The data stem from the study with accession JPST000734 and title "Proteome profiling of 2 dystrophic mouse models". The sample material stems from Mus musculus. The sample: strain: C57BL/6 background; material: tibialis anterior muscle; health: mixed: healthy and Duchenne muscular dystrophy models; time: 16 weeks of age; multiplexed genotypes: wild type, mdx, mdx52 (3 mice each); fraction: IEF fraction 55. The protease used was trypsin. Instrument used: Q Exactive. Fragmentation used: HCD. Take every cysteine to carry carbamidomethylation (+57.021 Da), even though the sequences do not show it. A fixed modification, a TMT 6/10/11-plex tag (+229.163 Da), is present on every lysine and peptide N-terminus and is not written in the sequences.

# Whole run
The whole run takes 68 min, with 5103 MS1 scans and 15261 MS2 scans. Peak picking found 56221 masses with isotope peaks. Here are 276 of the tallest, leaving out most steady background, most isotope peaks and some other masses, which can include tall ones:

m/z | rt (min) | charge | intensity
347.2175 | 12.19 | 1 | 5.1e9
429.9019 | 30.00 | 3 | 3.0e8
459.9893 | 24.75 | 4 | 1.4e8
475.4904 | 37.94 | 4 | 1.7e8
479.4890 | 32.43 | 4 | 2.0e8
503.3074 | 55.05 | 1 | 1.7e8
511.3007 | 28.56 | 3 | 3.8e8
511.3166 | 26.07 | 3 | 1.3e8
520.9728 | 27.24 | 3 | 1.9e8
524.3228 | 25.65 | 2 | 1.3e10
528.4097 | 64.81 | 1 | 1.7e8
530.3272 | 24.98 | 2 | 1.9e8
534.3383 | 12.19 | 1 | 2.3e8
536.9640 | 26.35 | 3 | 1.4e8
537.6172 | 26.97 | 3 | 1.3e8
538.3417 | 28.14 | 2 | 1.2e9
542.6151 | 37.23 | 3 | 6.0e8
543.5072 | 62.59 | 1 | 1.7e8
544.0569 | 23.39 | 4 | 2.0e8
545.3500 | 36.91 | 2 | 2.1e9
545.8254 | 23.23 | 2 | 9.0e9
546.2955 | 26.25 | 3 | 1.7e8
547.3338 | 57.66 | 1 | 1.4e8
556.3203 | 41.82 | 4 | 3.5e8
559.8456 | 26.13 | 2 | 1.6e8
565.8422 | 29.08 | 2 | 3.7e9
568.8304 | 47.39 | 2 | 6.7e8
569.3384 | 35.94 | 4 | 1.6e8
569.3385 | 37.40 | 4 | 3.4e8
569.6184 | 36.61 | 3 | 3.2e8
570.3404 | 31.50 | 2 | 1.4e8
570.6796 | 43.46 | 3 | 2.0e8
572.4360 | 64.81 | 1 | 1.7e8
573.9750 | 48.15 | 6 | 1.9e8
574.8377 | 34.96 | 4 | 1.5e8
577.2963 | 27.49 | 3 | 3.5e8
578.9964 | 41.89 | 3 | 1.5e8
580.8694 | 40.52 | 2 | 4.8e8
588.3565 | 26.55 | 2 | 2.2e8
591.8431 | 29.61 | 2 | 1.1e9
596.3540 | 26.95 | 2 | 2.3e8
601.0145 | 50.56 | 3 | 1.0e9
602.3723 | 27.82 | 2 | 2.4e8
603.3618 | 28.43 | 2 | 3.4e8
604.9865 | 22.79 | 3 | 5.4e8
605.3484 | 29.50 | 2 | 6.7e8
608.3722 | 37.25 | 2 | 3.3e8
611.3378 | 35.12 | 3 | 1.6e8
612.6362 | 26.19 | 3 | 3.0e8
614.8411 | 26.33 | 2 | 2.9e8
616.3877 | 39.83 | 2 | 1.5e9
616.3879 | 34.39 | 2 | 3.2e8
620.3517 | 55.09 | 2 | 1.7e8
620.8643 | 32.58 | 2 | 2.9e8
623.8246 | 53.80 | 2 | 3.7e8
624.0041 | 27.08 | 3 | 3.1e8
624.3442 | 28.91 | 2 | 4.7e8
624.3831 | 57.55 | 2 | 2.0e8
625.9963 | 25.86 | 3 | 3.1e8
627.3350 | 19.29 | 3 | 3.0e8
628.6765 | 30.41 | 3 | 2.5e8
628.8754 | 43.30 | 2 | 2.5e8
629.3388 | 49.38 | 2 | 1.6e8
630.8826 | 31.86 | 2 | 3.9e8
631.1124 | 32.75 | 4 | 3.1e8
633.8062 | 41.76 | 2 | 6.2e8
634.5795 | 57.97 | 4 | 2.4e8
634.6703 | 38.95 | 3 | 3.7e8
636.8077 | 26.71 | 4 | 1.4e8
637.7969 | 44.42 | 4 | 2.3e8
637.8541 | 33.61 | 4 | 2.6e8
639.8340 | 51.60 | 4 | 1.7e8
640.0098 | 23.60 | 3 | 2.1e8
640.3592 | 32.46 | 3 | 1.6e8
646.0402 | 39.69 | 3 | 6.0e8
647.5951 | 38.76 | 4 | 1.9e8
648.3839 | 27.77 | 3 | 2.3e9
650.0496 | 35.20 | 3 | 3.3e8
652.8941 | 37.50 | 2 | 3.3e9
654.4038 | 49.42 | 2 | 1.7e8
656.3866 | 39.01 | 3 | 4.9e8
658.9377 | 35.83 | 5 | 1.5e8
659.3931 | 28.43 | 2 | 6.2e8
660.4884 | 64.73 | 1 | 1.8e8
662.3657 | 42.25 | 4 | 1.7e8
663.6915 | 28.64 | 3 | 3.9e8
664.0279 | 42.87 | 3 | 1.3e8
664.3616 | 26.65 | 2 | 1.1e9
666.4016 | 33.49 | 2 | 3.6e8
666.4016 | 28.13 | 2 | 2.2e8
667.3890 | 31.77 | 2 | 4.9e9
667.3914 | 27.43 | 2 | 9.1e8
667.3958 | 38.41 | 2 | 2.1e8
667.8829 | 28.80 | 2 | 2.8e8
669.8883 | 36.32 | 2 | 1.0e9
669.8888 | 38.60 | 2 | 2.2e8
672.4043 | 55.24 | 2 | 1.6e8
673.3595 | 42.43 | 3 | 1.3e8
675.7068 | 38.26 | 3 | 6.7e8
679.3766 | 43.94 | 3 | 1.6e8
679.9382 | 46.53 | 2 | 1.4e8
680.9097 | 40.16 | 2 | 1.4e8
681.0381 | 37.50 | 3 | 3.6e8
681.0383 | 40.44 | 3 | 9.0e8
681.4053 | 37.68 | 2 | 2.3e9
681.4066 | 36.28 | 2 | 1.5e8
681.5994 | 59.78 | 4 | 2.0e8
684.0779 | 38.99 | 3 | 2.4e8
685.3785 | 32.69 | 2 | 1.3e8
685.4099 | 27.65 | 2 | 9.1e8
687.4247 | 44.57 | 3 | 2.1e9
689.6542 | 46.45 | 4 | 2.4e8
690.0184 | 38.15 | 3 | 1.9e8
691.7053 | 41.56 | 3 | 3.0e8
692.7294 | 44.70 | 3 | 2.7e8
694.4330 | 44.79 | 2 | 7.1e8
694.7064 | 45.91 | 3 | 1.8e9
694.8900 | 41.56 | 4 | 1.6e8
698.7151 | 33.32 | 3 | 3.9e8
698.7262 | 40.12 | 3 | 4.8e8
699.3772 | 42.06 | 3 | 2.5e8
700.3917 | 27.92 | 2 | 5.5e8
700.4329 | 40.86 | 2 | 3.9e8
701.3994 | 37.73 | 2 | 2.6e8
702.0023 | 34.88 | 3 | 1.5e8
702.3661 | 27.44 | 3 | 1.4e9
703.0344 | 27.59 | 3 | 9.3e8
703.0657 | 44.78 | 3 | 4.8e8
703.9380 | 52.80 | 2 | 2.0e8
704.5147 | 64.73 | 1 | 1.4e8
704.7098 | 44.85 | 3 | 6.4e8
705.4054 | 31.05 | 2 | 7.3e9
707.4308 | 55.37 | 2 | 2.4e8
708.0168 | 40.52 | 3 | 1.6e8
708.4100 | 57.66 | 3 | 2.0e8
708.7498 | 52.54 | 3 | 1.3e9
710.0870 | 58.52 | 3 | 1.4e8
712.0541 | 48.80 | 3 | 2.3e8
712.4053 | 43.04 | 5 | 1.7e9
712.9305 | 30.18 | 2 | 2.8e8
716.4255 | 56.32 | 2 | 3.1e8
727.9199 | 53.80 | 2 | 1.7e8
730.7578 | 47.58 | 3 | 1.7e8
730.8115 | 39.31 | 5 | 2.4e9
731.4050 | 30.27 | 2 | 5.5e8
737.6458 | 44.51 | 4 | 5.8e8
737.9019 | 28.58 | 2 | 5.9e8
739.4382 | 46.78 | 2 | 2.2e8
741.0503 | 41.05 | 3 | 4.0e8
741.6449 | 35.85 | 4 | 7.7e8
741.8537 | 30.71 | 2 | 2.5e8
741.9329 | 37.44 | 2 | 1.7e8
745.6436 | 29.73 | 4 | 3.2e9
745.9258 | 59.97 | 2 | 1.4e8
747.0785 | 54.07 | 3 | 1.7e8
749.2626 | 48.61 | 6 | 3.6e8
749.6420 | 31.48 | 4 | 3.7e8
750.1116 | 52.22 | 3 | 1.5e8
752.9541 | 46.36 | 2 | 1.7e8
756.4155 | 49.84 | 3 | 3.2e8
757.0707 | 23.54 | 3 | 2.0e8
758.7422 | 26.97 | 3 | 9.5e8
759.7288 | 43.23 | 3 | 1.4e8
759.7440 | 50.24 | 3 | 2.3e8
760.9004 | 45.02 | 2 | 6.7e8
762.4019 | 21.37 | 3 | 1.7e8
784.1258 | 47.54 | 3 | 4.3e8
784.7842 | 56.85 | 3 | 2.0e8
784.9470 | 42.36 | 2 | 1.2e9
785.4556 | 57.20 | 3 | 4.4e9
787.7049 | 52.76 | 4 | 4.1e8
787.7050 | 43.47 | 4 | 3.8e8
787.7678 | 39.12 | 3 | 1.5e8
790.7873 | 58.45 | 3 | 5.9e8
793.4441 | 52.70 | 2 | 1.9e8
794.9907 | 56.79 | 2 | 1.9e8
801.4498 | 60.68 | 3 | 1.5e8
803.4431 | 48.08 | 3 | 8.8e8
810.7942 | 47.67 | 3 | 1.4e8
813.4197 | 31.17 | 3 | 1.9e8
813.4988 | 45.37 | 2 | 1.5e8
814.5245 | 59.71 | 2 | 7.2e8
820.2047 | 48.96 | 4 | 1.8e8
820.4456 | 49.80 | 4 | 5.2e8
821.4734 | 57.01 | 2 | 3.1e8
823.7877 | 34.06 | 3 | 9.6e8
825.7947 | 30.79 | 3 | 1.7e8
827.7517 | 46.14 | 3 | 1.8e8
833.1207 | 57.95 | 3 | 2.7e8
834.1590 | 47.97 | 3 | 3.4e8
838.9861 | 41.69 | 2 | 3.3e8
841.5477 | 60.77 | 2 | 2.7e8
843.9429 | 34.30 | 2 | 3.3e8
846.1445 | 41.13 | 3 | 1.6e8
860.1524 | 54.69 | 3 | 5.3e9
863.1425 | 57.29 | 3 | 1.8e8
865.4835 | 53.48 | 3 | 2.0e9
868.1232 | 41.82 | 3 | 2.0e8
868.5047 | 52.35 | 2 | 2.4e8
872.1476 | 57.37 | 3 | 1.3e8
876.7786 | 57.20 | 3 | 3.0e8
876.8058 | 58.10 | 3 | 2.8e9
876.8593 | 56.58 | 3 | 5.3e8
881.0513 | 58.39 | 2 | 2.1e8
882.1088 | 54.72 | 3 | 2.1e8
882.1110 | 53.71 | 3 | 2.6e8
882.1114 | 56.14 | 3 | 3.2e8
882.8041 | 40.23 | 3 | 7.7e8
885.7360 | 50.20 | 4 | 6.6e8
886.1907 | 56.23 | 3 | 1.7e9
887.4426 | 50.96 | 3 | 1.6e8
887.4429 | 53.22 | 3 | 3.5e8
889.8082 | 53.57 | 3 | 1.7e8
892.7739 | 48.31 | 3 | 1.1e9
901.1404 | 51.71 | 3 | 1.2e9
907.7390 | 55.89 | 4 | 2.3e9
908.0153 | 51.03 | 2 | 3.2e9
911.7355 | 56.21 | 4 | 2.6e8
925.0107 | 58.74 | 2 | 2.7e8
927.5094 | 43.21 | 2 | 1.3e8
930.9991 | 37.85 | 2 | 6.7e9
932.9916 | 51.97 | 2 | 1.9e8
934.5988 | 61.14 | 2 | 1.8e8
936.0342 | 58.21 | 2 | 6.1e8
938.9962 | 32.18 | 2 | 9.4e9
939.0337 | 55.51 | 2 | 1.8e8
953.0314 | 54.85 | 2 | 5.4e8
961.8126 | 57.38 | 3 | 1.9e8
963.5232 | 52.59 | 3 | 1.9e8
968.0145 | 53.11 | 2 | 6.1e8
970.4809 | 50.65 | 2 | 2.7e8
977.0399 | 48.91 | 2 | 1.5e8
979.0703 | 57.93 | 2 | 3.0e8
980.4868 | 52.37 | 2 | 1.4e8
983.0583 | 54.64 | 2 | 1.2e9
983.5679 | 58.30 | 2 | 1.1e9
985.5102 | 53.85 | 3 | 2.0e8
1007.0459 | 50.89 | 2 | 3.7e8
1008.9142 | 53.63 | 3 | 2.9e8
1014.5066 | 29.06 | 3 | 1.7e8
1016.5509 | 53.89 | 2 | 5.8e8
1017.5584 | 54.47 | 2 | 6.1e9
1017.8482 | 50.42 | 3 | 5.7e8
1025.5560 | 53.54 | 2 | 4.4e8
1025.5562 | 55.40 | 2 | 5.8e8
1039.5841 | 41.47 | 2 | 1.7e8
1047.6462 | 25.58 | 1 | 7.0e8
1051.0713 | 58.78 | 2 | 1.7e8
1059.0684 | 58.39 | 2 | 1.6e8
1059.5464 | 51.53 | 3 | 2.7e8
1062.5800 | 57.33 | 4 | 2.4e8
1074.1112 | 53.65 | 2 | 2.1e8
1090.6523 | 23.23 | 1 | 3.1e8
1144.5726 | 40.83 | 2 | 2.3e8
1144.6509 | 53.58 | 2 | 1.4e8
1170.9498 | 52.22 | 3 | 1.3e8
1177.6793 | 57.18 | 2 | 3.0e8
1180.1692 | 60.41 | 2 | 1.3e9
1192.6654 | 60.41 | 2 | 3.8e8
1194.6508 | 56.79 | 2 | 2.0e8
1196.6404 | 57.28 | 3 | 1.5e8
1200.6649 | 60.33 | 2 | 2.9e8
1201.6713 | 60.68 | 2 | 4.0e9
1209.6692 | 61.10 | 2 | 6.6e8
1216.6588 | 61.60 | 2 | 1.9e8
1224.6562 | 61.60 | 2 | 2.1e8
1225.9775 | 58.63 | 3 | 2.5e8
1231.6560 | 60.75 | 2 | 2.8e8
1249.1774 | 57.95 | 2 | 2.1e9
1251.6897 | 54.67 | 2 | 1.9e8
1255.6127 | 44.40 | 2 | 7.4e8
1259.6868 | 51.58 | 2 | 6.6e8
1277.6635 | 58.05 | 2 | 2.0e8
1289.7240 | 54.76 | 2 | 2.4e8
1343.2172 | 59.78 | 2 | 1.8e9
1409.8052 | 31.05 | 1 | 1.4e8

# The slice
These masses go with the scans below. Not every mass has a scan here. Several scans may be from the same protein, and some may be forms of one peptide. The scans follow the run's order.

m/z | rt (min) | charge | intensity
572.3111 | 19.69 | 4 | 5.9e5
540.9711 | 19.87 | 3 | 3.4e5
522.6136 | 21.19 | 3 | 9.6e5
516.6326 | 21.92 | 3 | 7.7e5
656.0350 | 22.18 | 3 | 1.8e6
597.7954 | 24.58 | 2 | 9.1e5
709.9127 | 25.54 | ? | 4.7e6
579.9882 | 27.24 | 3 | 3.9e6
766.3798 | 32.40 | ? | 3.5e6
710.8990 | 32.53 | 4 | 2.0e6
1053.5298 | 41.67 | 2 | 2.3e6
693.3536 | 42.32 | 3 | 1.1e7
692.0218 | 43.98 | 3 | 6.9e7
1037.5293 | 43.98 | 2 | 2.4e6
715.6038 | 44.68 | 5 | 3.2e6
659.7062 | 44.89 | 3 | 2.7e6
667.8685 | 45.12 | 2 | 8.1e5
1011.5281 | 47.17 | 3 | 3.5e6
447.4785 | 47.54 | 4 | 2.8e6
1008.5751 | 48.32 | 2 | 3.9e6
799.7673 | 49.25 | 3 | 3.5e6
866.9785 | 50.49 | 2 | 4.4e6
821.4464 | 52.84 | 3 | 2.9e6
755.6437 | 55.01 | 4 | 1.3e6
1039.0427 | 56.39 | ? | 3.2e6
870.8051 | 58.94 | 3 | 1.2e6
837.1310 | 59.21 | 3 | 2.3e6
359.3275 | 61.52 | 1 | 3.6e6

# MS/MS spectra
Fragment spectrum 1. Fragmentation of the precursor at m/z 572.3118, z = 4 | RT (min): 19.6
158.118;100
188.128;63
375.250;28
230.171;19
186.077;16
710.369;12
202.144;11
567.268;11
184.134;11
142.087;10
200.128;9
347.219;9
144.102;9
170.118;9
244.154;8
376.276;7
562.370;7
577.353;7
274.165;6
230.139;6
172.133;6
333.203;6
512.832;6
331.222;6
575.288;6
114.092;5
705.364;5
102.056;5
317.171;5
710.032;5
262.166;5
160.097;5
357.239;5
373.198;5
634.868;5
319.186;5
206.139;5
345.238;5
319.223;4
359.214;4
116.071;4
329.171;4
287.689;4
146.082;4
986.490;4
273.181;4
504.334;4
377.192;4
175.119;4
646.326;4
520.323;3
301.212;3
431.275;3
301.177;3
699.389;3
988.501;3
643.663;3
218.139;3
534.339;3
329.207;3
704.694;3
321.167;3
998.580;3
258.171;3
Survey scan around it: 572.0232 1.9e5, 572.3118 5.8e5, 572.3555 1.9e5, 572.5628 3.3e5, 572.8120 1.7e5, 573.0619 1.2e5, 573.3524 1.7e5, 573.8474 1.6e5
Fragment assignments: y1 376.276, y2 504.334, y4++ 512.832, y5++ 577.353, y6++ 634.868, y7++ 699.389, b1 359.214, b3 575.288, b4 646.326, b8++ 567.268, y2-NH3++ 244.154, a1 331.222, E immonium 102.056, intact tag 230.171
Call: ESEASREDEYKQK, probability 90%
Protein: Protein phosphatase 1 regulatory subunit 12A (Ppp1r12a, Q9DBR7)

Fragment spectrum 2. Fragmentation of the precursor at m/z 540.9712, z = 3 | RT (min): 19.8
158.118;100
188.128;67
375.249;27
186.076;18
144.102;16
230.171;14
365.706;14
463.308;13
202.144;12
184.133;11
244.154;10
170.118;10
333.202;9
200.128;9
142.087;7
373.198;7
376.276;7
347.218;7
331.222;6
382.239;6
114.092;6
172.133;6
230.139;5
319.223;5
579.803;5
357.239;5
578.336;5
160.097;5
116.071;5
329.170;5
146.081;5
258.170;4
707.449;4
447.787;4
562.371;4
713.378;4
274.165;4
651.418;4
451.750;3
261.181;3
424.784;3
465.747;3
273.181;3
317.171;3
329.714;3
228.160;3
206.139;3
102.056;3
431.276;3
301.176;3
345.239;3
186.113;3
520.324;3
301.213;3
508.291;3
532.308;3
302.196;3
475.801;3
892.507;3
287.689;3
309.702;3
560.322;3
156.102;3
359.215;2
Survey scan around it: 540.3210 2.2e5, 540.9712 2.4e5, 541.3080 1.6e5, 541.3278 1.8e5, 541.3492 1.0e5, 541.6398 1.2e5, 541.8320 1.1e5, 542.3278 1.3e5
Fragment assignments: y1 376.276, y2 463.308, y3 578.336, b1 331.222, b4++ 365.706, b6++ 465.747, b8++ 579.803, y3-H2O 560.322, b4-NH3 713.378, E immonium 102.056, intact tag 230.171
Call: TRQDAELDSK, probability 90%
Protein: Zinc finger transcription factor Trps1 (Trps1, Q925H1)

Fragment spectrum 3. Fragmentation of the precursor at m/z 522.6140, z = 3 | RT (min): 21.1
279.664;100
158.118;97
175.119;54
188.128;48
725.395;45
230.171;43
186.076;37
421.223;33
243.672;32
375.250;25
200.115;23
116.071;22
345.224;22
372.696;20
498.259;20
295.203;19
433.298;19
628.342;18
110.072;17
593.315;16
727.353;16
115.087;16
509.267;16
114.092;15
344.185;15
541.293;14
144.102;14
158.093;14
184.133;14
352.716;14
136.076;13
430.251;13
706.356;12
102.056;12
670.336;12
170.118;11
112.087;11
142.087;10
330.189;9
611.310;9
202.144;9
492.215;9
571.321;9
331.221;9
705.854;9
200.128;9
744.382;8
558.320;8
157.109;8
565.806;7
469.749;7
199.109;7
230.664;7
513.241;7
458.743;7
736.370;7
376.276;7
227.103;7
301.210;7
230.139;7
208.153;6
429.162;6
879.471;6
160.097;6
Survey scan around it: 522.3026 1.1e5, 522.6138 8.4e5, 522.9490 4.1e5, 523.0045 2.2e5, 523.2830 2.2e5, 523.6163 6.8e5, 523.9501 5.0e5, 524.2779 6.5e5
Fragment assignments: y1 175.119, y3 345.224, y5 571.321, y6 628.342, y7 725.395, y9 879.471, b3 558.320, b3++ 279.664, b4++ 344.185, b5 744.382, b5++ 372.696, b6++ 421.223, b7++ 469.749, b8++ 498.259, b10++ 611.310, y1-H2O 157.109, y1-NH3 158.093, b3-NH3 541.293, b4-NH3 670.336, b5-NH3 727.353, E immonium 102.056, R-NH3 immonium 112.087, intact tag 230.171
Call: RGDEGPPGPEGLR, probability 99%
Protein: Collagen alpha-1(VI) chain (Col6a1, Q04857)

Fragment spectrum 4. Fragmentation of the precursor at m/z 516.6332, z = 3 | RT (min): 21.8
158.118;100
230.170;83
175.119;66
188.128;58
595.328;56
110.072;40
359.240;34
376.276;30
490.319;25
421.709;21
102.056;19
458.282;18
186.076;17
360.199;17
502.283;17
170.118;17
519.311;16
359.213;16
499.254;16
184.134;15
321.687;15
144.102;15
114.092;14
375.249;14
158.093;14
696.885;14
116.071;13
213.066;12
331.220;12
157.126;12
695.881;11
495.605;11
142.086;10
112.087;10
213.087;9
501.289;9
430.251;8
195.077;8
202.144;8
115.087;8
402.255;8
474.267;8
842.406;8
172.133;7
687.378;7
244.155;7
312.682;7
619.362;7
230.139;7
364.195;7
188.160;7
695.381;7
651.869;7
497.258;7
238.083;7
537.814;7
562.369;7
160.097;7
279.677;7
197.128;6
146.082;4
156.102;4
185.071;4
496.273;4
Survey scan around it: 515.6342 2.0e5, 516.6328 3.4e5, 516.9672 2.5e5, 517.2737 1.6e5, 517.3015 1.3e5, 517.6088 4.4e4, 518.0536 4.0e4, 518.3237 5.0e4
Fragment assignments: y1 175.119, y3 359.240, y4 474.267, b1 359.213, b2 430.251, b3 501.289, b6++ 537.814, b7++ 595.328, b8++ 651.869, y1-NH3 158.093, a1 331.220, a2 402.255, E immonium 102.056, R-NH3 immonium 112.087, intact tag 230.170
Call: EAASKEDLAR, probability 99%
Protein: Pantothenate kinase 2, mitochondrial (Pank2, Q7M753)

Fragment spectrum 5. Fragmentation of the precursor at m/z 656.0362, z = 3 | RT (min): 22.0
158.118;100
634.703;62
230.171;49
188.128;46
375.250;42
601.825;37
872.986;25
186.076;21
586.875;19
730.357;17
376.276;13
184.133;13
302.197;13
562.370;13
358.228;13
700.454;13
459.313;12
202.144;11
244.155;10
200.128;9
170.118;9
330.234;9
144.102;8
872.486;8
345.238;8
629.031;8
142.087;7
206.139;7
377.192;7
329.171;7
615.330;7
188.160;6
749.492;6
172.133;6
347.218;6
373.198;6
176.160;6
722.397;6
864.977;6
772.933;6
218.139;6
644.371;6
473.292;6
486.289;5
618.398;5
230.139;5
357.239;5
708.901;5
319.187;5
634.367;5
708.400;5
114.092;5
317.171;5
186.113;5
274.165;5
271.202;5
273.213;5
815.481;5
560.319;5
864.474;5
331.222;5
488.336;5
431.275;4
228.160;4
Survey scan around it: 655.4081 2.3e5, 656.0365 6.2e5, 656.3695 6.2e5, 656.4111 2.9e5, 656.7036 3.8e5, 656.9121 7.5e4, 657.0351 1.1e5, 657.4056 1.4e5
Fragment assignments: y1 376.276, b1 358.228, b2 486.289, b3 615.330, b4 730.357, b6++ 601.825, b8++ 722.397, y2-CH4SO 459.313, y4-CH4SO 700.454, y5-CH4SO 815.481, a1 330.234, prec-CH4SO+++ 634.703, intact tag 230.171
Call: QQEDKDIQM[Oxidation]K, probability 90%
Protein: Disabled homolog 2-interacting protein (Dab2ip, Q3UHC7)

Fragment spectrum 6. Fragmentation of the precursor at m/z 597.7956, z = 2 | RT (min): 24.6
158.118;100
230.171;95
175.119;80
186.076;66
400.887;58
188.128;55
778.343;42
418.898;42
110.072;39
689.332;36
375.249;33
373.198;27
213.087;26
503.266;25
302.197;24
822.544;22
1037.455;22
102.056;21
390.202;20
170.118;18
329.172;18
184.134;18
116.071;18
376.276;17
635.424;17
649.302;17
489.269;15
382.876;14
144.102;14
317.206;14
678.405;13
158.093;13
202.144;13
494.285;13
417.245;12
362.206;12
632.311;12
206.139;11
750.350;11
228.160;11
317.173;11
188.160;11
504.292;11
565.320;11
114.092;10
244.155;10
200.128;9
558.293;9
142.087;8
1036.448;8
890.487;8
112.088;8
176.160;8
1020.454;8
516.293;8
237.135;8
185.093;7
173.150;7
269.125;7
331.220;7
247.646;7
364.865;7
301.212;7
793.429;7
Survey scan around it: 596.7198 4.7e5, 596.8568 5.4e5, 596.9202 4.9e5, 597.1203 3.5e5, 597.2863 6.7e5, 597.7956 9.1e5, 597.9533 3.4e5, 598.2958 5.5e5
Fragment assignments: y1 175.119, y3 417.245, b1 390.202, b2 489.269, b3 649.302, b4 778.343, y1-NH3 158.093, a1 362.206, a4 750.350, E immonium 102.056, R-NH3 immonium 112.088, intact tag 230.171
Call: CVCEIER, probability 95%
Protein: Rho GTPase-activating protein 45 (Arhgap45, Q3TBD2)

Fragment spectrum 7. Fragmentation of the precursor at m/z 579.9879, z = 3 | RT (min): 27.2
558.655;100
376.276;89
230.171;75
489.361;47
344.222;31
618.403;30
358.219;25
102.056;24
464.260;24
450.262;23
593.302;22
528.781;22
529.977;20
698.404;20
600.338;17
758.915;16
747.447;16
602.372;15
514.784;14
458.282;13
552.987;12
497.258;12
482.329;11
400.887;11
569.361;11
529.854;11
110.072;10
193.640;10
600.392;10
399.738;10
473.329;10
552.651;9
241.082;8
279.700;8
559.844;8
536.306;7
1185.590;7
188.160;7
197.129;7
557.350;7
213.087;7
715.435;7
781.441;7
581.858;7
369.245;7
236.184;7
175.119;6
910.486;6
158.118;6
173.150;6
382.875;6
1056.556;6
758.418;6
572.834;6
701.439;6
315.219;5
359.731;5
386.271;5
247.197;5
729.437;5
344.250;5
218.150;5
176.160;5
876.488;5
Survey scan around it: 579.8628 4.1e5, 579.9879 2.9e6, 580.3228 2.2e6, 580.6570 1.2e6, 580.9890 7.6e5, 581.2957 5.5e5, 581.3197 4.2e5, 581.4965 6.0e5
Fragment assignments: y1 376.276, y2 489.361, y3 618.403, y4 747.447, y5 876.488, b1 386.271, b1++ 193.640, b4 715.435, b4++ 358.219, y3-H2O 600.392, y4-H2O 729.437, b2-NH3 482.329, b3-NH3 569.361, b4-NH3 698.404, b7-CH4SO 1056.556, b8-CH4SO 1185.590, prec-CH4SO+++ 558.655, E immonium 102.056, intact tag 230.171
Call: RISEM[Oxidation]EEELK, probability 99%
Protein: Protein phosphatase 1 regulatory subunit 12A (Ppp1r12a, Q9DBR7)

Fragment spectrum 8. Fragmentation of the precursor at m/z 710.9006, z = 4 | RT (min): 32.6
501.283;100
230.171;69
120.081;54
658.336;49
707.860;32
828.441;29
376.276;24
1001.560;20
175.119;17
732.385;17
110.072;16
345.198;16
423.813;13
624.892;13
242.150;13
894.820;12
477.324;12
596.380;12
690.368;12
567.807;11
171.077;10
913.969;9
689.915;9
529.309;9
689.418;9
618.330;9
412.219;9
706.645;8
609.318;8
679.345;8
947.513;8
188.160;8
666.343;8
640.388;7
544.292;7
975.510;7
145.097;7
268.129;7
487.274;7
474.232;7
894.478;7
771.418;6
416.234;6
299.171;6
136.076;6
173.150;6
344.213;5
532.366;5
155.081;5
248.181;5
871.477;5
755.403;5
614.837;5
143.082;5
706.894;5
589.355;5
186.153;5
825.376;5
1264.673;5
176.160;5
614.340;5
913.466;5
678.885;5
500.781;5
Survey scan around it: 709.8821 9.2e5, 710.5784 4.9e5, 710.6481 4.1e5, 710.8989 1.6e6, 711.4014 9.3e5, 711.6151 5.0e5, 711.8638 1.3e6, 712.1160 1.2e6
Fragment assignments: y1 376.276, y2 477.324, y3 640.388, y6++ 596.380, y7++ 624.892, y8++ 689.418, b1 345.198, b6++ 567.807, b7++ 618.330, b9++ 732.385, b13-H2O++ 913.466, prec-NH3++++ 706.645, Y immonium 136.076, intact tag 230.171, y8++ 13C 689.915, prec-NH3++++ 13C 706.894, b13-H2O++ 13C 913.969
Call: DSKSEETLDEGPPKYTK, probability 99%
Protein: Peptidyl-prolyl cis-trans isomerase FKBP3 (Fkbp3, Q62446)

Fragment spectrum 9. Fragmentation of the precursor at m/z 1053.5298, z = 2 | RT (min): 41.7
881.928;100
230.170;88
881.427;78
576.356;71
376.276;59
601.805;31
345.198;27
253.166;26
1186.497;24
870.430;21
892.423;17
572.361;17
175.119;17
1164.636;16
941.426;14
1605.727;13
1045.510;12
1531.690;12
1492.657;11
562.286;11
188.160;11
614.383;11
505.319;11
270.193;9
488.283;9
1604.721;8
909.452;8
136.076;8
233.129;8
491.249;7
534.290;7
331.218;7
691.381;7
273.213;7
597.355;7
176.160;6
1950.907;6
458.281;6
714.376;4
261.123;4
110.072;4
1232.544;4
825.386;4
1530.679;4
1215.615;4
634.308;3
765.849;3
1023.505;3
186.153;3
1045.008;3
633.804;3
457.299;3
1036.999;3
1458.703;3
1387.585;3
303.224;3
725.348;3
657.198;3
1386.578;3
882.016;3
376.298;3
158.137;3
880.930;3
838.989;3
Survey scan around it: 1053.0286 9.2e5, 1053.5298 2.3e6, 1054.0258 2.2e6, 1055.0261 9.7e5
Fragment assignments: y1 376.276, y2 505.319, y3 576.356, y4 691.381, y5 909.452, y7 1232.544, y9 1492.657, y11++ 881.427, b1 345.198, b2 458.281, b3 614.383, b9 1530.679, b9++ 765.849, y5-NH3 892.423, b3-NH3 597.355, prec-NH3++ 1045.008, int CYW[Dioxidation]D 657.198, Y immonium 136.076, intact tag 230.170, y11++ 13C 881.928
Call: DIRPYCYW[Dioxidation]DAEK, probability 90%
Protein: Aspartate aminotransferase, cytoplasmic (Got1, P05201)

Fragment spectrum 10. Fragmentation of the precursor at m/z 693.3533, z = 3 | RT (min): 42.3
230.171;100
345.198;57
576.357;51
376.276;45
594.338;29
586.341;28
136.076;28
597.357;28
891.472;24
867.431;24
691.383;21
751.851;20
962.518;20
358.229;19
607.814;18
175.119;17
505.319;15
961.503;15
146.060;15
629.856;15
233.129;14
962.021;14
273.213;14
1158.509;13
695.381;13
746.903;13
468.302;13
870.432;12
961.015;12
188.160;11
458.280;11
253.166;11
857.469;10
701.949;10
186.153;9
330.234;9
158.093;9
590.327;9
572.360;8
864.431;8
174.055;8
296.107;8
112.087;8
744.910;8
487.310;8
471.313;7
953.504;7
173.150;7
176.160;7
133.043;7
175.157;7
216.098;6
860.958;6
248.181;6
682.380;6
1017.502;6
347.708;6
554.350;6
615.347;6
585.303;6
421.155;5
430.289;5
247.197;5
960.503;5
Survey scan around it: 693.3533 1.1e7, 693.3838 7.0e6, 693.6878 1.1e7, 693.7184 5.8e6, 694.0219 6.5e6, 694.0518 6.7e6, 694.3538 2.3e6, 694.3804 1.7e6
Against scan 9, the neutral mass is about 28.01 Da lighter. Shared peaks include scan 9's b1, b2, y1, y2, y3 and y4. Moved by the same mass, divided by the ion's charge: that scan's b9++ to 751.851, y11++ to 867.431.
Fragment assignments: y1 376.276, y2 505.319, y2++ 253.166, y3 576.357, y4 691.383, y11++ 867.431, b1 345.198, b2 458.280, b9++ 751.851, y2-H2O 487.310, y5-NH3 864.431, b3-NH3 597.357, b4-NH3++ 347.708, b5-NH3 857.469, b6-NH3 1017.502, a2 430.289, int PYC 421.155, R-NH3 immonium 112.087, C(cam) immonium 133.043, Y immonium 136.076, intact tag 230.171
Call: DIRPYCYW[Trp->Kynurenin]DAEK, probability 90%
Protein: Aspartate aminotransferase, cytoplasmic (Got1, P05201)

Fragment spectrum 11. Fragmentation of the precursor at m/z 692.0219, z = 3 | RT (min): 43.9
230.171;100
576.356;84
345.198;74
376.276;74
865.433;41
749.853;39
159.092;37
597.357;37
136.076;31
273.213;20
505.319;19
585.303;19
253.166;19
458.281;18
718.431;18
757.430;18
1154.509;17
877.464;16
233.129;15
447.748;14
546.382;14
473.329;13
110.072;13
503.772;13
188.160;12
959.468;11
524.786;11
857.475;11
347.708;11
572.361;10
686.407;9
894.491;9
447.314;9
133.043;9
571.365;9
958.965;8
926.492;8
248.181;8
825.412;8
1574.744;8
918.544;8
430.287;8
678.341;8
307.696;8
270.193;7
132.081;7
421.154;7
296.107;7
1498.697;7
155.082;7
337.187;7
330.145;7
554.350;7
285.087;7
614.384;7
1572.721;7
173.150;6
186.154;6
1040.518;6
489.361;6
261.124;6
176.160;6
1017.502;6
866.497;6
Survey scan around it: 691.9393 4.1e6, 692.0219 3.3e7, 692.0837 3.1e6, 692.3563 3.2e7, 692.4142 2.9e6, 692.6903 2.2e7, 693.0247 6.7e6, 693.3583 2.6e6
Relative to scan 10, this peptide measures about 3.99 Da lighter. The peaks in common include that scan's b1, b2, y1, y2, y2++ and y3. Moved by the same mass, divided by the ion's charge: that scan's b9++ to 749.853, y11++ to 865.433.
Fragment assignments: y1 376.276, y2 505.319, y2++ 253.166, y3 576.356, y5 877.464, y6 1040.518, y11++ 865.433, b1 345.198, b2 458.281, b3 614.384, b3++ 307.696, b9 1498.697, b9++ 749.853, y4-H2O++ 337.187, b3-NH3 597.357, b4-NH3++ 347.708, b5-NH3 857.475, b6-NH3 1017.502, a2 430.287, int PY-CO 233.129, int PY 261.124, int IR 270.193, int PYC 421.154, C(cam) immonium 133.043, Y immonium 136.076, W immonium 159.092, intact tag 230.171
Call: DIRPYCYWDAEK, probability 99%
Protein: Aspartate aminotransferase, cytoplasmic (Got1, P05201)

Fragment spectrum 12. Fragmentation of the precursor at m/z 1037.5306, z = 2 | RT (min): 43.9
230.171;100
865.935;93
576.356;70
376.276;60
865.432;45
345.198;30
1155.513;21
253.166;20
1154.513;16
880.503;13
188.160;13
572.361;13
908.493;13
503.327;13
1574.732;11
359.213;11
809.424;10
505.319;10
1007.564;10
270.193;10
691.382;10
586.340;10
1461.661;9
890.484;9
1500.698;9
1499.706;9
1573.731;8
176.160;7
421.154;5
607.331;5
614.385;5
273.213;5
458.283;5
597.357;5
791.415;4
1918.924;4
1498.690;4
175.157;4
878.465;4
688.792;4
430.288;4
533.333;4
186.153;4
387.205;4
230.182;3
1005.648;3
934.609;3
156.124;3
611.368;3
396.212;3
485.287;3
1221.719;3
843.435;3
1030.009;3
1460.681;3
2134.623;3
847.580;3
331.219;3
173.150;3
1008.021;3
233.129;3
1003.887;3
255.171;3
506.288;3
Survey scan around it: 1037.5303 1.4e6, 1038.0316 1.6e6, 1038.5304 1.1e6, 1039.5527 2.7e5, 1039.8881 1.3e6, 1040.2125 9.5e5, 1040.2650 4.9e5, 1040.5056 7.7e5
Same neutral mass as scan 11, at another charge and at about the same time. Recurring here: that scan's b1, b2, b3, b9, y1, y2, y3 and y11++.
Fragment assignments: y1 376.276, y2 505.319, y3 576.356, y4 691.382, y9 1460.681, y11++ 865.432, b1 345.198, b2 458.283, b3 614.385, b9 1498.690, b3-NH3 597.357, a2 430.288, int PYC 421.154, intact tag 230.171, y11++ 13C 865.935
Call: DIRPYCYWDAEK, probability 99%
Protein: Aspartate aminotransferase, cytoplasmic (Got1, P05201)

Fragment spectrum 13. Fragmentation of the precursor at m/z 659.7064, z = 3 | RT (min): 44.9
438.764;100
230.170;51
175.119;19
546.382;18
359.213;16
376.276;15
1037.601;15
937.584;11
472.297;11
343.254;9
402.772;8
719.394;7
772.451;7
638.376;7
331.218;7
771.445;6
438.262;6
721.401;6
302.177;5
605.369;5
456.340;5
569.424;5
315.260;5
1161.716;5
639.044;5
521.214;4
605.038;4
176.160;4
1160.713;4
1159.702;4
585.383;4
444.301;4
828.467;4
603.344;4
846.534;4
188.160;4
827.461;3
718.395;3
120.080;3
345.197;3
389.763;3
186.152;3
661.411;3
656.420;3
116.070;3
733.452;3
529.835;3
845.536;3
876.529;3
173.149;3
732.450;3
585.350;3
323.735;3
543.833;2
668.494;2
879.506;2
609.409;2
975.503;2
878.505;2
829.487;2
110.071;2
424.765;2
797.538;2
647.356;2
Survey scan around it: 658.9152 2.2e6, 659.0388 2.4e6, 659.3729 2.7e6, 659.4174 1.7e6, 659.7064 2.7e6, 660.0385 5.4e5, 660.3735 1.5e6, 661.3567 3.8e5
Fragment assignments: -
Call: no peptide assigned

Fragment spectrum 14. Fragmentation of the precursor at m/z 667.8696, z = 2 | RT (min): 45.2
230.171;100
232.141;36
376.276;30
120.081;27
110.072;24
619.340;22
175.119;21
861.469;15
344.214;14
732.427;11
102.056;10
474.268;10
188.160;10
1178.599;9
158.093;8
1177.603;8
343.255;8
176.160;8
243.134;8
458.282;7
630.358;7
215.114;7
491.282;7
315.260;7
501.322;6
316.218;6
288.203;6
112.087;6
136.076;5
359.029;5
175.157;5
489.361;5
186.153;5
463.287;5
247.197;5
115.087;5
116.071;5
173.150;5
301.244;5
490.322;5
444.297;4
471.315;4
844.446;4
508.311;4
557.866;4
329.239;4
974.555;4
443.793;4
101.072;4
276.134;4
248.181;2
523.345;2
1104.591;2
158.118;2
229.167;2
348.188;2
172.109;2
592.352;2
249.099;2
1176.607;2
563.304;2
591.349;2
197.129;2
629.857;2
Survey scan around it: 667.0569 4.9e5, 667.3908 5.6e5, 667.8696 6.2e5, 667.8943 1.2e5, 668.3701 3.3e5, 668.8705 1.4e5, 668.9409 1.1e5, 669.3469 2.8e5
Fragment assignments: y1 175.119, y2 232.141, y4 474.268, y7 844.446, b1 344.214, b2 491.282, b3 619.340, b4 732.427, b5 861.469, b6 974.555, y1-NH3 158.093, y2-NH3 215.114, a1 316.218, a2 463.287, a3 591.349, Q immonium 101.072, E immonium 102.056, R-NH3 immonium 112.087, F immonium 120.081, intact tag 230.171
Call: NFQIELEGR, probability 99%
Protein: Tubby-related protein 4 (Tulp4, Q9JIL5)

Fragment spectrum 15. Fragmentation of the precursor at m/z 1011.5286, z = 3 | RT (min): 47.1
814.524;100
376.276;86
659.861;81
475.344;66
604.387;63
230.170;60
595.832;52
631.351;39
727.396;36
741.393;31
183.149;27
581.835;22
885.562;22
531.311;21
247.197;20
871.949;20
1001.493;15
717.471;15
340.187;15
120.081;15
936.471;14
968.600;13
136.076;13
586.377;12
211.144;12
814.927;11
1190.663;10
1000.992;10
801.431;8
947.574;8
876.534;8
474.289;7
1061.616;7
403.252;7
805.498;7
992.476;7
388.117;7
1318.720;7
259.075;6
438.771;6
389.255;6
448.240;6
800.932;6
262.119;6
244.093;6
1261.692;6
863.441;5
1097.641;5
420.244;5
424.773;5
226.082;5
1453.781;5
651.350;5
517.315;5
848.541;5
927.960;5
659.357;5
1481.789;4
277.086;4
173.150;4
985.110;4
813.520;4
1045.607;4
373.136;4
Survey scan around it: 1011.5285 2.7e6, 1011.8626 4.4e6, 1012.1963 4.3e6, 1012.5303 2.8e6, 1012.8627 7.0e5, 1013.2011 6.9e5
Fragment assignments: y1 376.276, y2 475.344, y3 604.387, y4 717.471, y5 814.524, y6 885.562, b1 448.240, b2 805.498, b2++ 403.252, b3 876.534, b3++ 438.771, b4 947.574, b4++ 474.289, b5 1061.616, b5++ 531.311, b6 1190.663, b6++ 595.832, b7 1261.692, b7++ 631.351, b8 1318.720, b8++ 659.861, b9 1481.789, b9++ 741.393, b10++ 814.927, b11++ 871.949, b12++ 936.471, b13++ 1000.992, y3-H2O 586.377, y7-CH4SO 968.600, y8-CH4SO 1097.641, b8-NH3++ 651.350, b11-NH3++ 863.441, b12-NH3++ 927.960, b13-NH3++ 992.476, a1 420.244, a3 848.541, a9 1453.781, int PI-CO 183.149, int PI 211.144, int NE-H2O 226.082, int NE 244.093, int EM[Oxidation]-H2O 259.075, int FN 262.119, int EM[Oxidation] 277.086, int PIE 340.187, int NEE 373.136, F immonium 120.081, Y immonium 136.076, intact tag 230.170, b13++ 13C 1001.493
Call: W[Dioxidation]KAANEAGYFNEEM[Oxidation]APIEVK, probability 90%
Protein: 3-ketoacyl-CoA thiolase, mitochondrial (Acaa2, Q8BWT1)

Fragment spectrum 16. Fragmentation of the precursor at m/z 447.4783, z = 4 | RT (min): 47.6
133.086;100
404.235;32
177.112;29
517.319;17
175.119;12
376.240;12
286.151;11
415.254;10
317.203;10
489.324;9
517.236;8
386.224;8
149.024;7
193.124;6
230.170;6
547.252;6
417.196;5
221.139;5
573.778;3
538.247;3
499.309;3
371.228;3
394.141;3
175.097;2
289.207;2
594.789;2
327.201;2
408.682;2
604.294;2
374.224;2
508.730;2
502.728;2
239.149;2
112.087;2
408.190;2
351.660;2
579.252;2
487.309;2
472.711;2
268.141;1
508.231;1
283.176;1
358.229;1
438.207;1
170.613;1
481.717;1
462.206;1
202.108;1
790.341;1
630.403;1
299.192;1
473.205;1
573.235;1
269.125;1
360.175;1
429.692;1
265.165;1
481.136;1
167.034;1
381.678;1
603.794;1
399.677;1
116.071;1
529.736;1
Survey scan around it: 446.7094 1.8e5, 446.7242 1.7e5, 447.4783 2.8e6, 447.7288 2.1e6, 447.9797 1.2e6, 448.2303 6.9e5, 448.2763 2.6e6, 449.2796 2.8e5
Fragment assignments: y1 175.119, y9++ 579.252, b1 317.203, b2 404.235, b3 517.319, b4 630.403, y9-CH4SO++ 547.252, b2-H2O 386.224, b3-H2O 499.309, a1 289.207, a2 376.240, a3 489.324, R-NH3 immonium 112.087, intact tag 230.170
Call: SSLLAENQILM[Oxidation]ER, carrying a calcium ion in place of two protons (+37.947 Da) at an undetermined site, probability 40%; else another sequence or form, probability 60%
Protein: Protein Hook homolog 3 (Hook3, Q8BUK6), if the peptide is right

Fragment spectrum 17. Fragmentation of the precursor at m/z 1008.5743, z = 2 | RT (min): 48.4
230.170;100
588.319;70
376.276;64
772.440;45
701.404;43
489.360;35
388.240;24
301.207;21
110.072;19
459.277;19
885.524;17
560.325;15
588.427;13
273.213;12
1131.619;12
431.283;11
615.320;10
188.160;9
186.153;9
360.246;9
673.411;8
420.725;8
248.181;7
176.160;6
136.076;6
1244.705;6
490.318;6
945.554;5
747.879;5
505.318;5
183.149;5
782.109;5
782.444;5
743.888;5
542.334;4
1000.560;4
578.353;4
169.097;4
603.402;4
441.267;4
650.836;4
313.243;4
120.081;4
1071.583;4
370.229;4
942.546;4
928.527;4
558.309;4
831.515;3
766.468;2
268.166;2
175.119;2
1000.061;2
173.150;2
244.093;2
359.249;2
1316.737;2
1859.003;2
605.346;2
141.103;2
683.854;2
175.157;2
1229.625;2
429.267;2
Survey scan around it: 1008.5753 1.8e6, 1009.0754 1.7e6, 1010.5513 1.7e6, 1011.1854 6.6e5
Fragment assignments: y1 376.276, y2 489.360, y3 588.427, y5 831.515, y6 945.554, y8 1131.619, y9 1244.705, b1 301.207, b2 388.240, b3 459.277, b4 588.319, b5 701.404, b6 772.440, b7 885.524, b8 942.546, b9 1071.583, y1-NH3 359.249, y6-NH3 928.527, b2-H2O 370.229, b3-H2O 441.267, a1 273.213, a2 360.246, a3 431.283, a4 560.325, a5 673.411, prec-NH3++ 1000.061, int EN 244.093, intact tag 230.170, prec-NH3++ 13C 1000.560
Call: ASAELALGENNEVLK, probability 99%
Protein: Aspartate aminotransferase, mitochondrial (Got2, P05202)

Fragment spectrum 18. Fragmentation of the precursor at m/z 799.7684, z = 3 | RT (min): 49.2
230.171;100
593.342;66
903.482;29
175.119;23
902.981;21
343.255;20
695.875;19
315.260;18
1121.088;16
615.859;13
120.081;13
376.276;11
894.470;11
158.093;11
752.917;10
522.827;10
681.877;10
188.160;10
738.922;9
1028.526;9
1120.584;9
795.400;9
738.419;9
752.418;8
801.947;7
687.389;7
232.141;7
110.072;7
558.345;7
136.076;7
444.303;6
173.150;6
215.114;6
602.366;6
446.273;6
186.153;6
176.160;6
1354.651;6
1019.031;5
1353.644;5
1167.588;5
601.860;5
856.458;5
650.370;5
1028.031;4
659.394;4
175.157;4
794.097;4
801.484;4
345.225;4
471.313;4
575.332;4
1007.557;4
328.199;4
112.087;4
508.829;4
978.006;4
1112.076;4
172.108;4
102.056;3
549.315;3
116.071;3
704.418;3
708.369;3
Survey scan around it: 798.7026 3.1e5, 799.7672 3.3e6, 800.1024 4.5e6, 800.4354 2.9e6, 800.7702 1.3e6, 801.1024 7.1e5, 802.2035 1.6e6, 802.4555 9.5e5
Fragment assignments: y1 175.119, y2 232.141, y3 345.225, y4 446.273, y5 593.342, y6 708.369, y7 795.400, y8 894.470, y9 1007.557, y10 1167.588, y12 1353.644, y16++ 1028.031, b1 343.255, b2 444.303, b3 558.345, b4 687.389, b5++ 522.827, b7++ 615.859, b8++ 695.875, b9++ 752.418, b10++ 801.947, b12++ 902.981, y1-NH3 158.093, y2-NH3 215.114, y3-NH3 328.199, y5-H2O 575.332, a1 315.260, a4 659.394, prec-NH3+++ 794.097, E immonium 102.056, R-NH3 immonium 112.087, F immonium 120.081, intact tag 230.171, b9++ 13C 752.917, b12++ 13C 903.482, y16++ 13C 1028.526, y12 13C 1354.651
Call: ITNEKGECIVSDFTIGR, probability 99%
Protein: Nuclear pore complex protein Nup98-Nup96 (Nup98, Q6PFD9)

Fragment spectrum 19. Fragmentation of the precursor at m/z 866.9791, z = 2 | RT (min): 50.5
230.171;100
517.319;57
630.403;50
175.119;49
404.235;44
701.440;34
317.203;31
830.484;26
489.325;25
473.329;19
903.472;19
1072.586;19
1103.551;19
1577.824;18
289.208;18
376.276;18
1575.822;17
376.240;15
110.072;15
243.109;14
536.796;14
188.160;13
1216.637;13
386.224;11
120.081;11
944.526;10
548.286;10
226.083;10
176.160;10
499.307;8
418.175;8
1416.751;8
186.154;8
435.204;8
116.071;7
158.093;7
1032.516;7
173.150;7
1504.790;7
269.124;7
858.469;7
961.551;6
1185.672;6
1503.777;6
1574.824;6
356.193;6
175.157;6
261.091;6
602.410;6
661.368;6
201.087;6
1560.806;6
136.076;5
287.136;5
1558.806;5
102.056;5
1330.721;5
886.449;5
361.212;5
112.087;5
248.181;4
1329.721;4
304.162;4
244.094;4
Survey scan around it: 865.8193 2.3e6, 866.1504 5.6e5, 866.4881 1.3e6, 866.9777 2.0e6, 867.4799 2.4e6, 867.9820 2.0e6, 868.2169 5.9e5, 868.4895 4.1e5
Fragment assignments: y1 175.119, y2 304.162, y3 435.204, y4 548.286, y5 661.368, y7 903.472, y8 1032.516, y9 1103.551, y10 1216.637, y11 1329.721, y12 1416.751, b1 317.203, b2 404.235, b3 517.319, b4 630.403, b5 701.440, b6 830.484, b7 944.526, b8 1072.586, b9 1185.672, y1-NH3 158.093, y2-NH3 287.136, y3-NH3 418.175, y7-NH3 886.449, b2-H2O 386.224, b3-H2O 499.307, a1 289.208, a2 376.240, a3 489.325, a4 602.410, prec-NH3++ 858.469, int AE 201.087, int EN-H2O 226.083, int NQ 243.109, int EN 244.094, int ME 261.091, int NQI 356.193, E immonium 102.056, R-NH3 immonium 112.087, intact tag 230.171, y11 13C 1330.721
Call: SSLLAENQILMER, probability 99%
Protein: Protein Hook homolog 3 (Hook3, Q8BUK6)

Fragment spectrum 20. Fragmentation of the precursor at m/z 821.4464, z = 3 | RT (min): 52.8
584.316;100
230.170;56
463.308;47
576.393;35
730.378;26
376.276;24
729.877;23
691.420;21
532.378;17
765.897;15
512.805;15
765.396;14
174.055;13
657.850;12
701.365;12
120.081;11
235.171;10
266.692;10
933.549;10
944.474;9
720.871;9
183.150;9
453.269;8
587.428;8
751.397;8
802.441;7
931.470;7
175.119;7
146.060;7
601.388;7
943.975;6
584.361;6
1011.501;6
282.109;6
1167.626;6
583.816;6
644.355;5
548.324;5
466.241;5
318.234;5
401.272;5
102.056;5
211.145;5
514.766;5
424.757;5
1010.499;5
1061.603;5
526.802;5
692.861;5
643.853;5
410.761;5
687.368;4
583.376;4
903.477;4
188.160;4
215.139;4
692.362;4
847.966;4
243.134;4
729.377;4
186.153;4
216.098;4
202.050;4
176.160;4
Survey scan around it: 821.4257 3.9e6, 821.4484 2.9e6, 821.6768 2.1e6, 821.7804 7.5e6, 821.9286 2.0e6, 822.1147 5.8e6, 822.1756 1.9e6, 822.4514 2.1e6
Fragment assignments: y1 376.276, y2 463.308, y3 576.393, y4 691.420, y6 933.549, y8 1061.603, b1 587.428, b3++ 424.757, b4++ 453.269, b5++ 526.802, b6 1167.626, b6++ 584.316, b7++ 657.850, b8++ 701.365, b9++ 729.877, b10++ 765.396, b13++ 943.975, b8-H2O++ 692.362, b9-H2O++ 720.871, int LE-CO 215.139, int SGA 216.098, int LE 243.134, E immonium 102.056, F immonium 120.081, intact tag 230.170, b8-H2O++ 13C 692.861, b9++ 13C 730.378, b10++ 13C 765.897, b13++ 13C 944.474
Call: KTCGFDFSGALEDISK, probability 99%
Protein: Aspartate aminotransferase, mitochondrial (Got2, P05202)

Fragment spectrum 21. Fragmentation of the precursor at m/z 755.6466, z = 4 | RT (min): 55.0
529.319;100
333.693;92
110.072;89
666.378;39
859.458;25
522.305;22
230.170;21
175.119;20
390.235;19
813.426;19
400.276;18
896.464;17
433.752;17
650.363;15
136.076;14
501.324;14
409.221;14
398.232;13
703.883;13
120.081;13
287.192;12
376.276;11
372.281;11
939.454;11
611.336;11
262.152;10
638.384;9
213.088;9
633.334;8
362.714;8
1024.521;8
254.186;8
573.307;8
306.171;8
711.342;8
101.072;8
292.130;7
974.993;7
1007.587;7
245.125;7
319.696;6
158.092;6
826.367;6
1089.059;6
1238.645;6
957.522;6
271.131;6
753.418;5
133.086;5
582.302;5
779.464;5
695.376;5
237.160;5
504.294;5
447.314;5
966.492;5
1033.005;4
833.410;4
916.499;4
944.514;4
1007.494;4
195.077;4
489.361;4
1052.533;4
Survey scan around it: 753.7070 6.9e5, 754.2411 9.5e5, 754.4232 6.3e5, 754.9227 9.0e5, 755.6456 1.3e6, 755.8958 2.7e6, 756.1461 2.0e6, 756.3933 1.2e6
Fragment assignments: y1 175.119, y2 262.152, y3 409.221, y4 522.305, y5 650.363, y6 813.426, b1 287.192, b2 400.276, b3 529.319, b4 666.378, b4++ 333.693, b5 779.464, b5++ 390.235, b7++ 504.294, b10++ 703.883, b11++ 753.418, b13++ 859.458, b13+++ 573.307, y1-NH3 158.092, y2-NH3 245.125, y5-NH3 633.334, y7-CH4SO 896.464, y8-CH4SO 1024.521, b10-NH3++ 695.376, b15-H2O++ 957.522, a2 372.281, a3 501.324, a4 638.384, int PD 213.088, int YQ 292.130, Q immonium 101.072, H immonium 110.072, F immonium 120.081, Y immonium 136.076, intact tag 230.170
Call: GLEHLLDENRVPDLTQM[Oxidation]YQLFSR, probability 99%
Protein: Cullin-4A (Cul4a, Q3TCH7)

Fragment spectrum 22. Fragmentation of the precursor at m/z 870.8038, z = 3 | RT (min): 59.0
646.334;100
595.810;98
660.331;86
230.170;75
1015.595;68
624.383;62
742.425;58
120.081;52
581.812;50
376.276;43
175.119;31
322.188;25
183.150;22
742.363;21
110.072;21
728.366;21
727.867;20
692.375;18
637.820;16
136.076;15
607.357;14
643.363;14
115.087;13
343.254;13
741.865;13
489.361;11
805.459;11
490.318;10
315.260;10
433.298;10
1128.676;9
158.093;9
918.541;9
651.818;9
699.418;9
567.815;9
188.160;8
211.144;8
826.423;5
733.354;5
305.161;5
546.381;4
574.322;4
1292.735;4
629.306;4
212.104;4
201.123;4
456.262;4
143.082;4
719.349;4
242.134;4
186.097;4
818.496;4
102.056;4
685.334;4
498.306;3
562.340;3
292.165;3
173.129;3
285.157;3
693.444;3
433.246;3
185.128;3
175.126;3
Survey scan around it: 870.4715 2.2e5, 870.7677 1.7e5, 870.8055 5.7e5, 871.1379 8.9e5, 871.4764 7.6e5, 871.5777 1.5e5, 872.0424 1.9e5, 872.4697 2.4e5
Fragment assignments: y1 175.119, y2 322.188, y6 692.375, y7 805.459, y8 918.541, y9 1015.595, y10 1128.676, b1 343.254, b4 643.363, b6 826.423, b9++ 595.810, b10++ 660.331, b11++ 741.865, y1-NH3 158.093, y2-NH3 305.161, b10-NH3++ 651.818, b11-NH3++ 733.354, a1 315.260, int LP-CO 183.150, int LA 185.128, int LP 211.144, E immonium 102.056, H immonium 110.072, F immonium 120.081, Y immonium 136.076, intact tag 230.170, b11++ 13C 742.363
Call: IANDNS[Dehydrated]LNHEYLPILGLAEFR, probability 80%; else another sequence or form, probability 20%
Protein: Aspartate aminotransferase, cytoplasmic (Got1, P05201), if the peptide is right

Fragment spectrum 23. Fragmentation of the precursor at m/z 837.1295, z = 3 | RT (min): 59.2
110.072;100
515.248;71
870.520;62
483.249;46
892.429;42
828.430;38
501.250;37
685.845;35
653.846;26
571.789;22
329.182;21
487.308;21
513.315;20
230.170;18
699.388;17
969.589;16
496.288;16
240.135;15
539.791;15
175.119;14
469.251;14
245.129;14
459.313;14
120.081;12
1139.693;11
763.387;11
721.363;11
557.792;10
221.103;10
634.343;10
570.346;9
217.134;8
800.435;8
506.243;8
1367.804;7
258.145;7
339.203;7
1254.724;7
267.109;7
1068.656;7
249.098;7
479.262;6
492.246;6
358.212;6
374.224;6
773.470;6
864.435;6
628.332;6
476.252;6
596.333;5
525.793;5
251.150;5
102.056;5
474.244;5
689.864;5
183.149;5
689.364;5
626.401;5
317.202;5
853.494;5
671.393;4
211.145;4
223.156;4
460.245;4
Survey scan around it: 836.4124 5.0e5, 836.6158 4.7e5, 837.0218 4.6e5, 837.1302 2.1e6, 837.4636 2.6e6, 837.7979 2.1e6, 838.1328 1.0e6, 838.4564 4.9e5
Fragment assignments: y1 175.119, y4 513.315, y5 626.401, y6 773.470, y7 870.520, y8 969.589, y9 1068.656, y10 1139.693, y10++ 570.346, y11 1254.724, y12 1367.804, b1 317.202, b2 374.224, b3 487.308, b4 634.343, b5 763.387, b6 892.429, b7++ 515.248, b8++ 571.789, b9++ 628.332, b10++ 685.845, b11++ 721.363, y4-NH3 496.288, y7-NH3 853.494, b5-CH4SO 699.388, b6-CH4SO 828.430, b7-H2O++ 506.243, a3 459.313, a6 864.435, int LP-CO 183.149, int LP 211.145, int PF-CO 217.134, int HL-CO 223.156, int PF 245.129, int EH-H2O 249.098, int HL 251.150, int EH 267.109, int PLQ 339.203, int PFL 358.212, int HLLD 479.262, E immonium 102.056, H immonium 110.072, F immonium 120.081, intact tag 230.170
Call: SGIM[Oxidation]EEHLLDAVVPFLPLQR, probability 99%
Protein: Torsin-2A (Tor2a, Q8R1J9)

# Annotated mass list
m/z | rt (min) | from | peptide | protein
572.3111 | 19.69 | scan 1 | ESEASREDEYKQK | Ppp1r12a
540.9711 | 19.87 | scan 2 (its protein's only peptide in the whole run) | TRQDAELDSK | Trps1 (rests on one peptide)
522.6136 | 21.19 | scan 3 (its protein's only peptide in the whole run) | RGDEGPPGPEGLR | Col6a1 (rests on one peptide)
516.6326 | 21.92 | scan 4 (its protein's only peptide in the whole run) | EAASKEDLAR | Pank2 (rests on one peptide)
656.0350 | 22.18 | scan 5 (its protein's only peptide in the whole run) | QQEDKDIQM[Oxidation]K | Dab2ip (rests on one peptide)
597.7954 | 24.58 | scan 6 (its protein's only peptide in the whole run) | CVCEIER | Arhgap45 (rests on one peptide)
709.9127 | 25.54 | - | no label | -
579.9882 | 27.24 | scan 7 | RISEM[Oxidation]EEELK | Ppp1r12a
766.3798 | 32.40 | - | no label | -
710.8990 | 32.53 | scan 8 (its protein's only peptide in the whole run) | DSKSEETLDEGPPKYTK | Fkbp3 (rests on one peptide)
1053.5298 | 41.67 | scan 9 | DIRPYCYW[Dioxidation]DAEK | Got1
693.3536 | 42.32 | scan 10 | DIRPYCYW[Trp->Kynurenin]DAEK | Got1
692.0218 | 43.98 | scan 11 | DIRPYCYWDAEK | Got1
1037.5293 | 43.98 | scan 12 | DIRPYCYWDAEK | Got1
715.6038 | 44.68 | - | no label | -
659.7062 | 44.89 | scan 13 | no label | -
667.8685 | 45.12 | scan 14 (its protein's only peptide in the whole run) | NFQIELEGR | Tulp4 (rests on one peptide)
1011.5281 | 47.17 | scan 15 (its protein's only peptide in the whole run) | W[Dioxidation]KAANEAGYFNEEM[Oxidation]APIEVK | Acaa2 (rests on one peptide)
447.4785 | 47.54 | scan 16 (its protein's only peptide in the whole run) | SSLLAENQILM[Oxidation]ER with a calcium ion in place of two protons (+37.947 Da); the site is not settled (only a guess) | Hook3, if the peptide is right (rests on one peptide)
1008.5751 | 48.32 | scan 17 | ASAELALGENNEVLK | Got2
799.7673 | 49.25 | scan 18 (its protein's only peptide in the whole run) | ITNEKGECIVSDFTIGR | Nup98 (rests on one peptide)
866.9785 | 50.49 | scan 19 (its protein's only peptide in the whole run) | SSLLAENQILMER | Hook3 (rests on one peptide)
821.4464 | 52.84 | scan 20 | KTCGFDFSGALEDISK | Got2
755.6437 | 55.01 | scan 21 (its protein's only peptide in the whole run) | GLEHLLDENRVPDLTQM[Oxidation]YQLFSR | Cul4a (rests on one peptide)
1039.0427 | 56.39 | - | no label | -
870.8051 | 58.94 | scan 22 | IANDNS[Dehydrated]LNHEYLPILGLAEFR (uncertain) | Got1, if the peptide is right
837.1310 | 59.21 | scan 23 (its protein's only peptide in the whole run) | SGIM[Oxidation]EEHLLDAVVPFLPLQR | Tor2a (rests on one peptide)
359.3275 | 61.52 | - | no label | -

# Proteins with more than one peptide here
- Scans 1 and 7: 2 peptides of Protein phosphatase 1 regulatory subunit 12A (Ppp1r12a, Q9DBR7). These scans cover residues 743-755 and 992-1001 of its 1029 residues.
- Scans 17 and 20: 2 peptides of Aspartate aminotransferase, mitochondrial (Got2, P05202). These scans cover residues 108-122 and 185-200 of its 430 residues.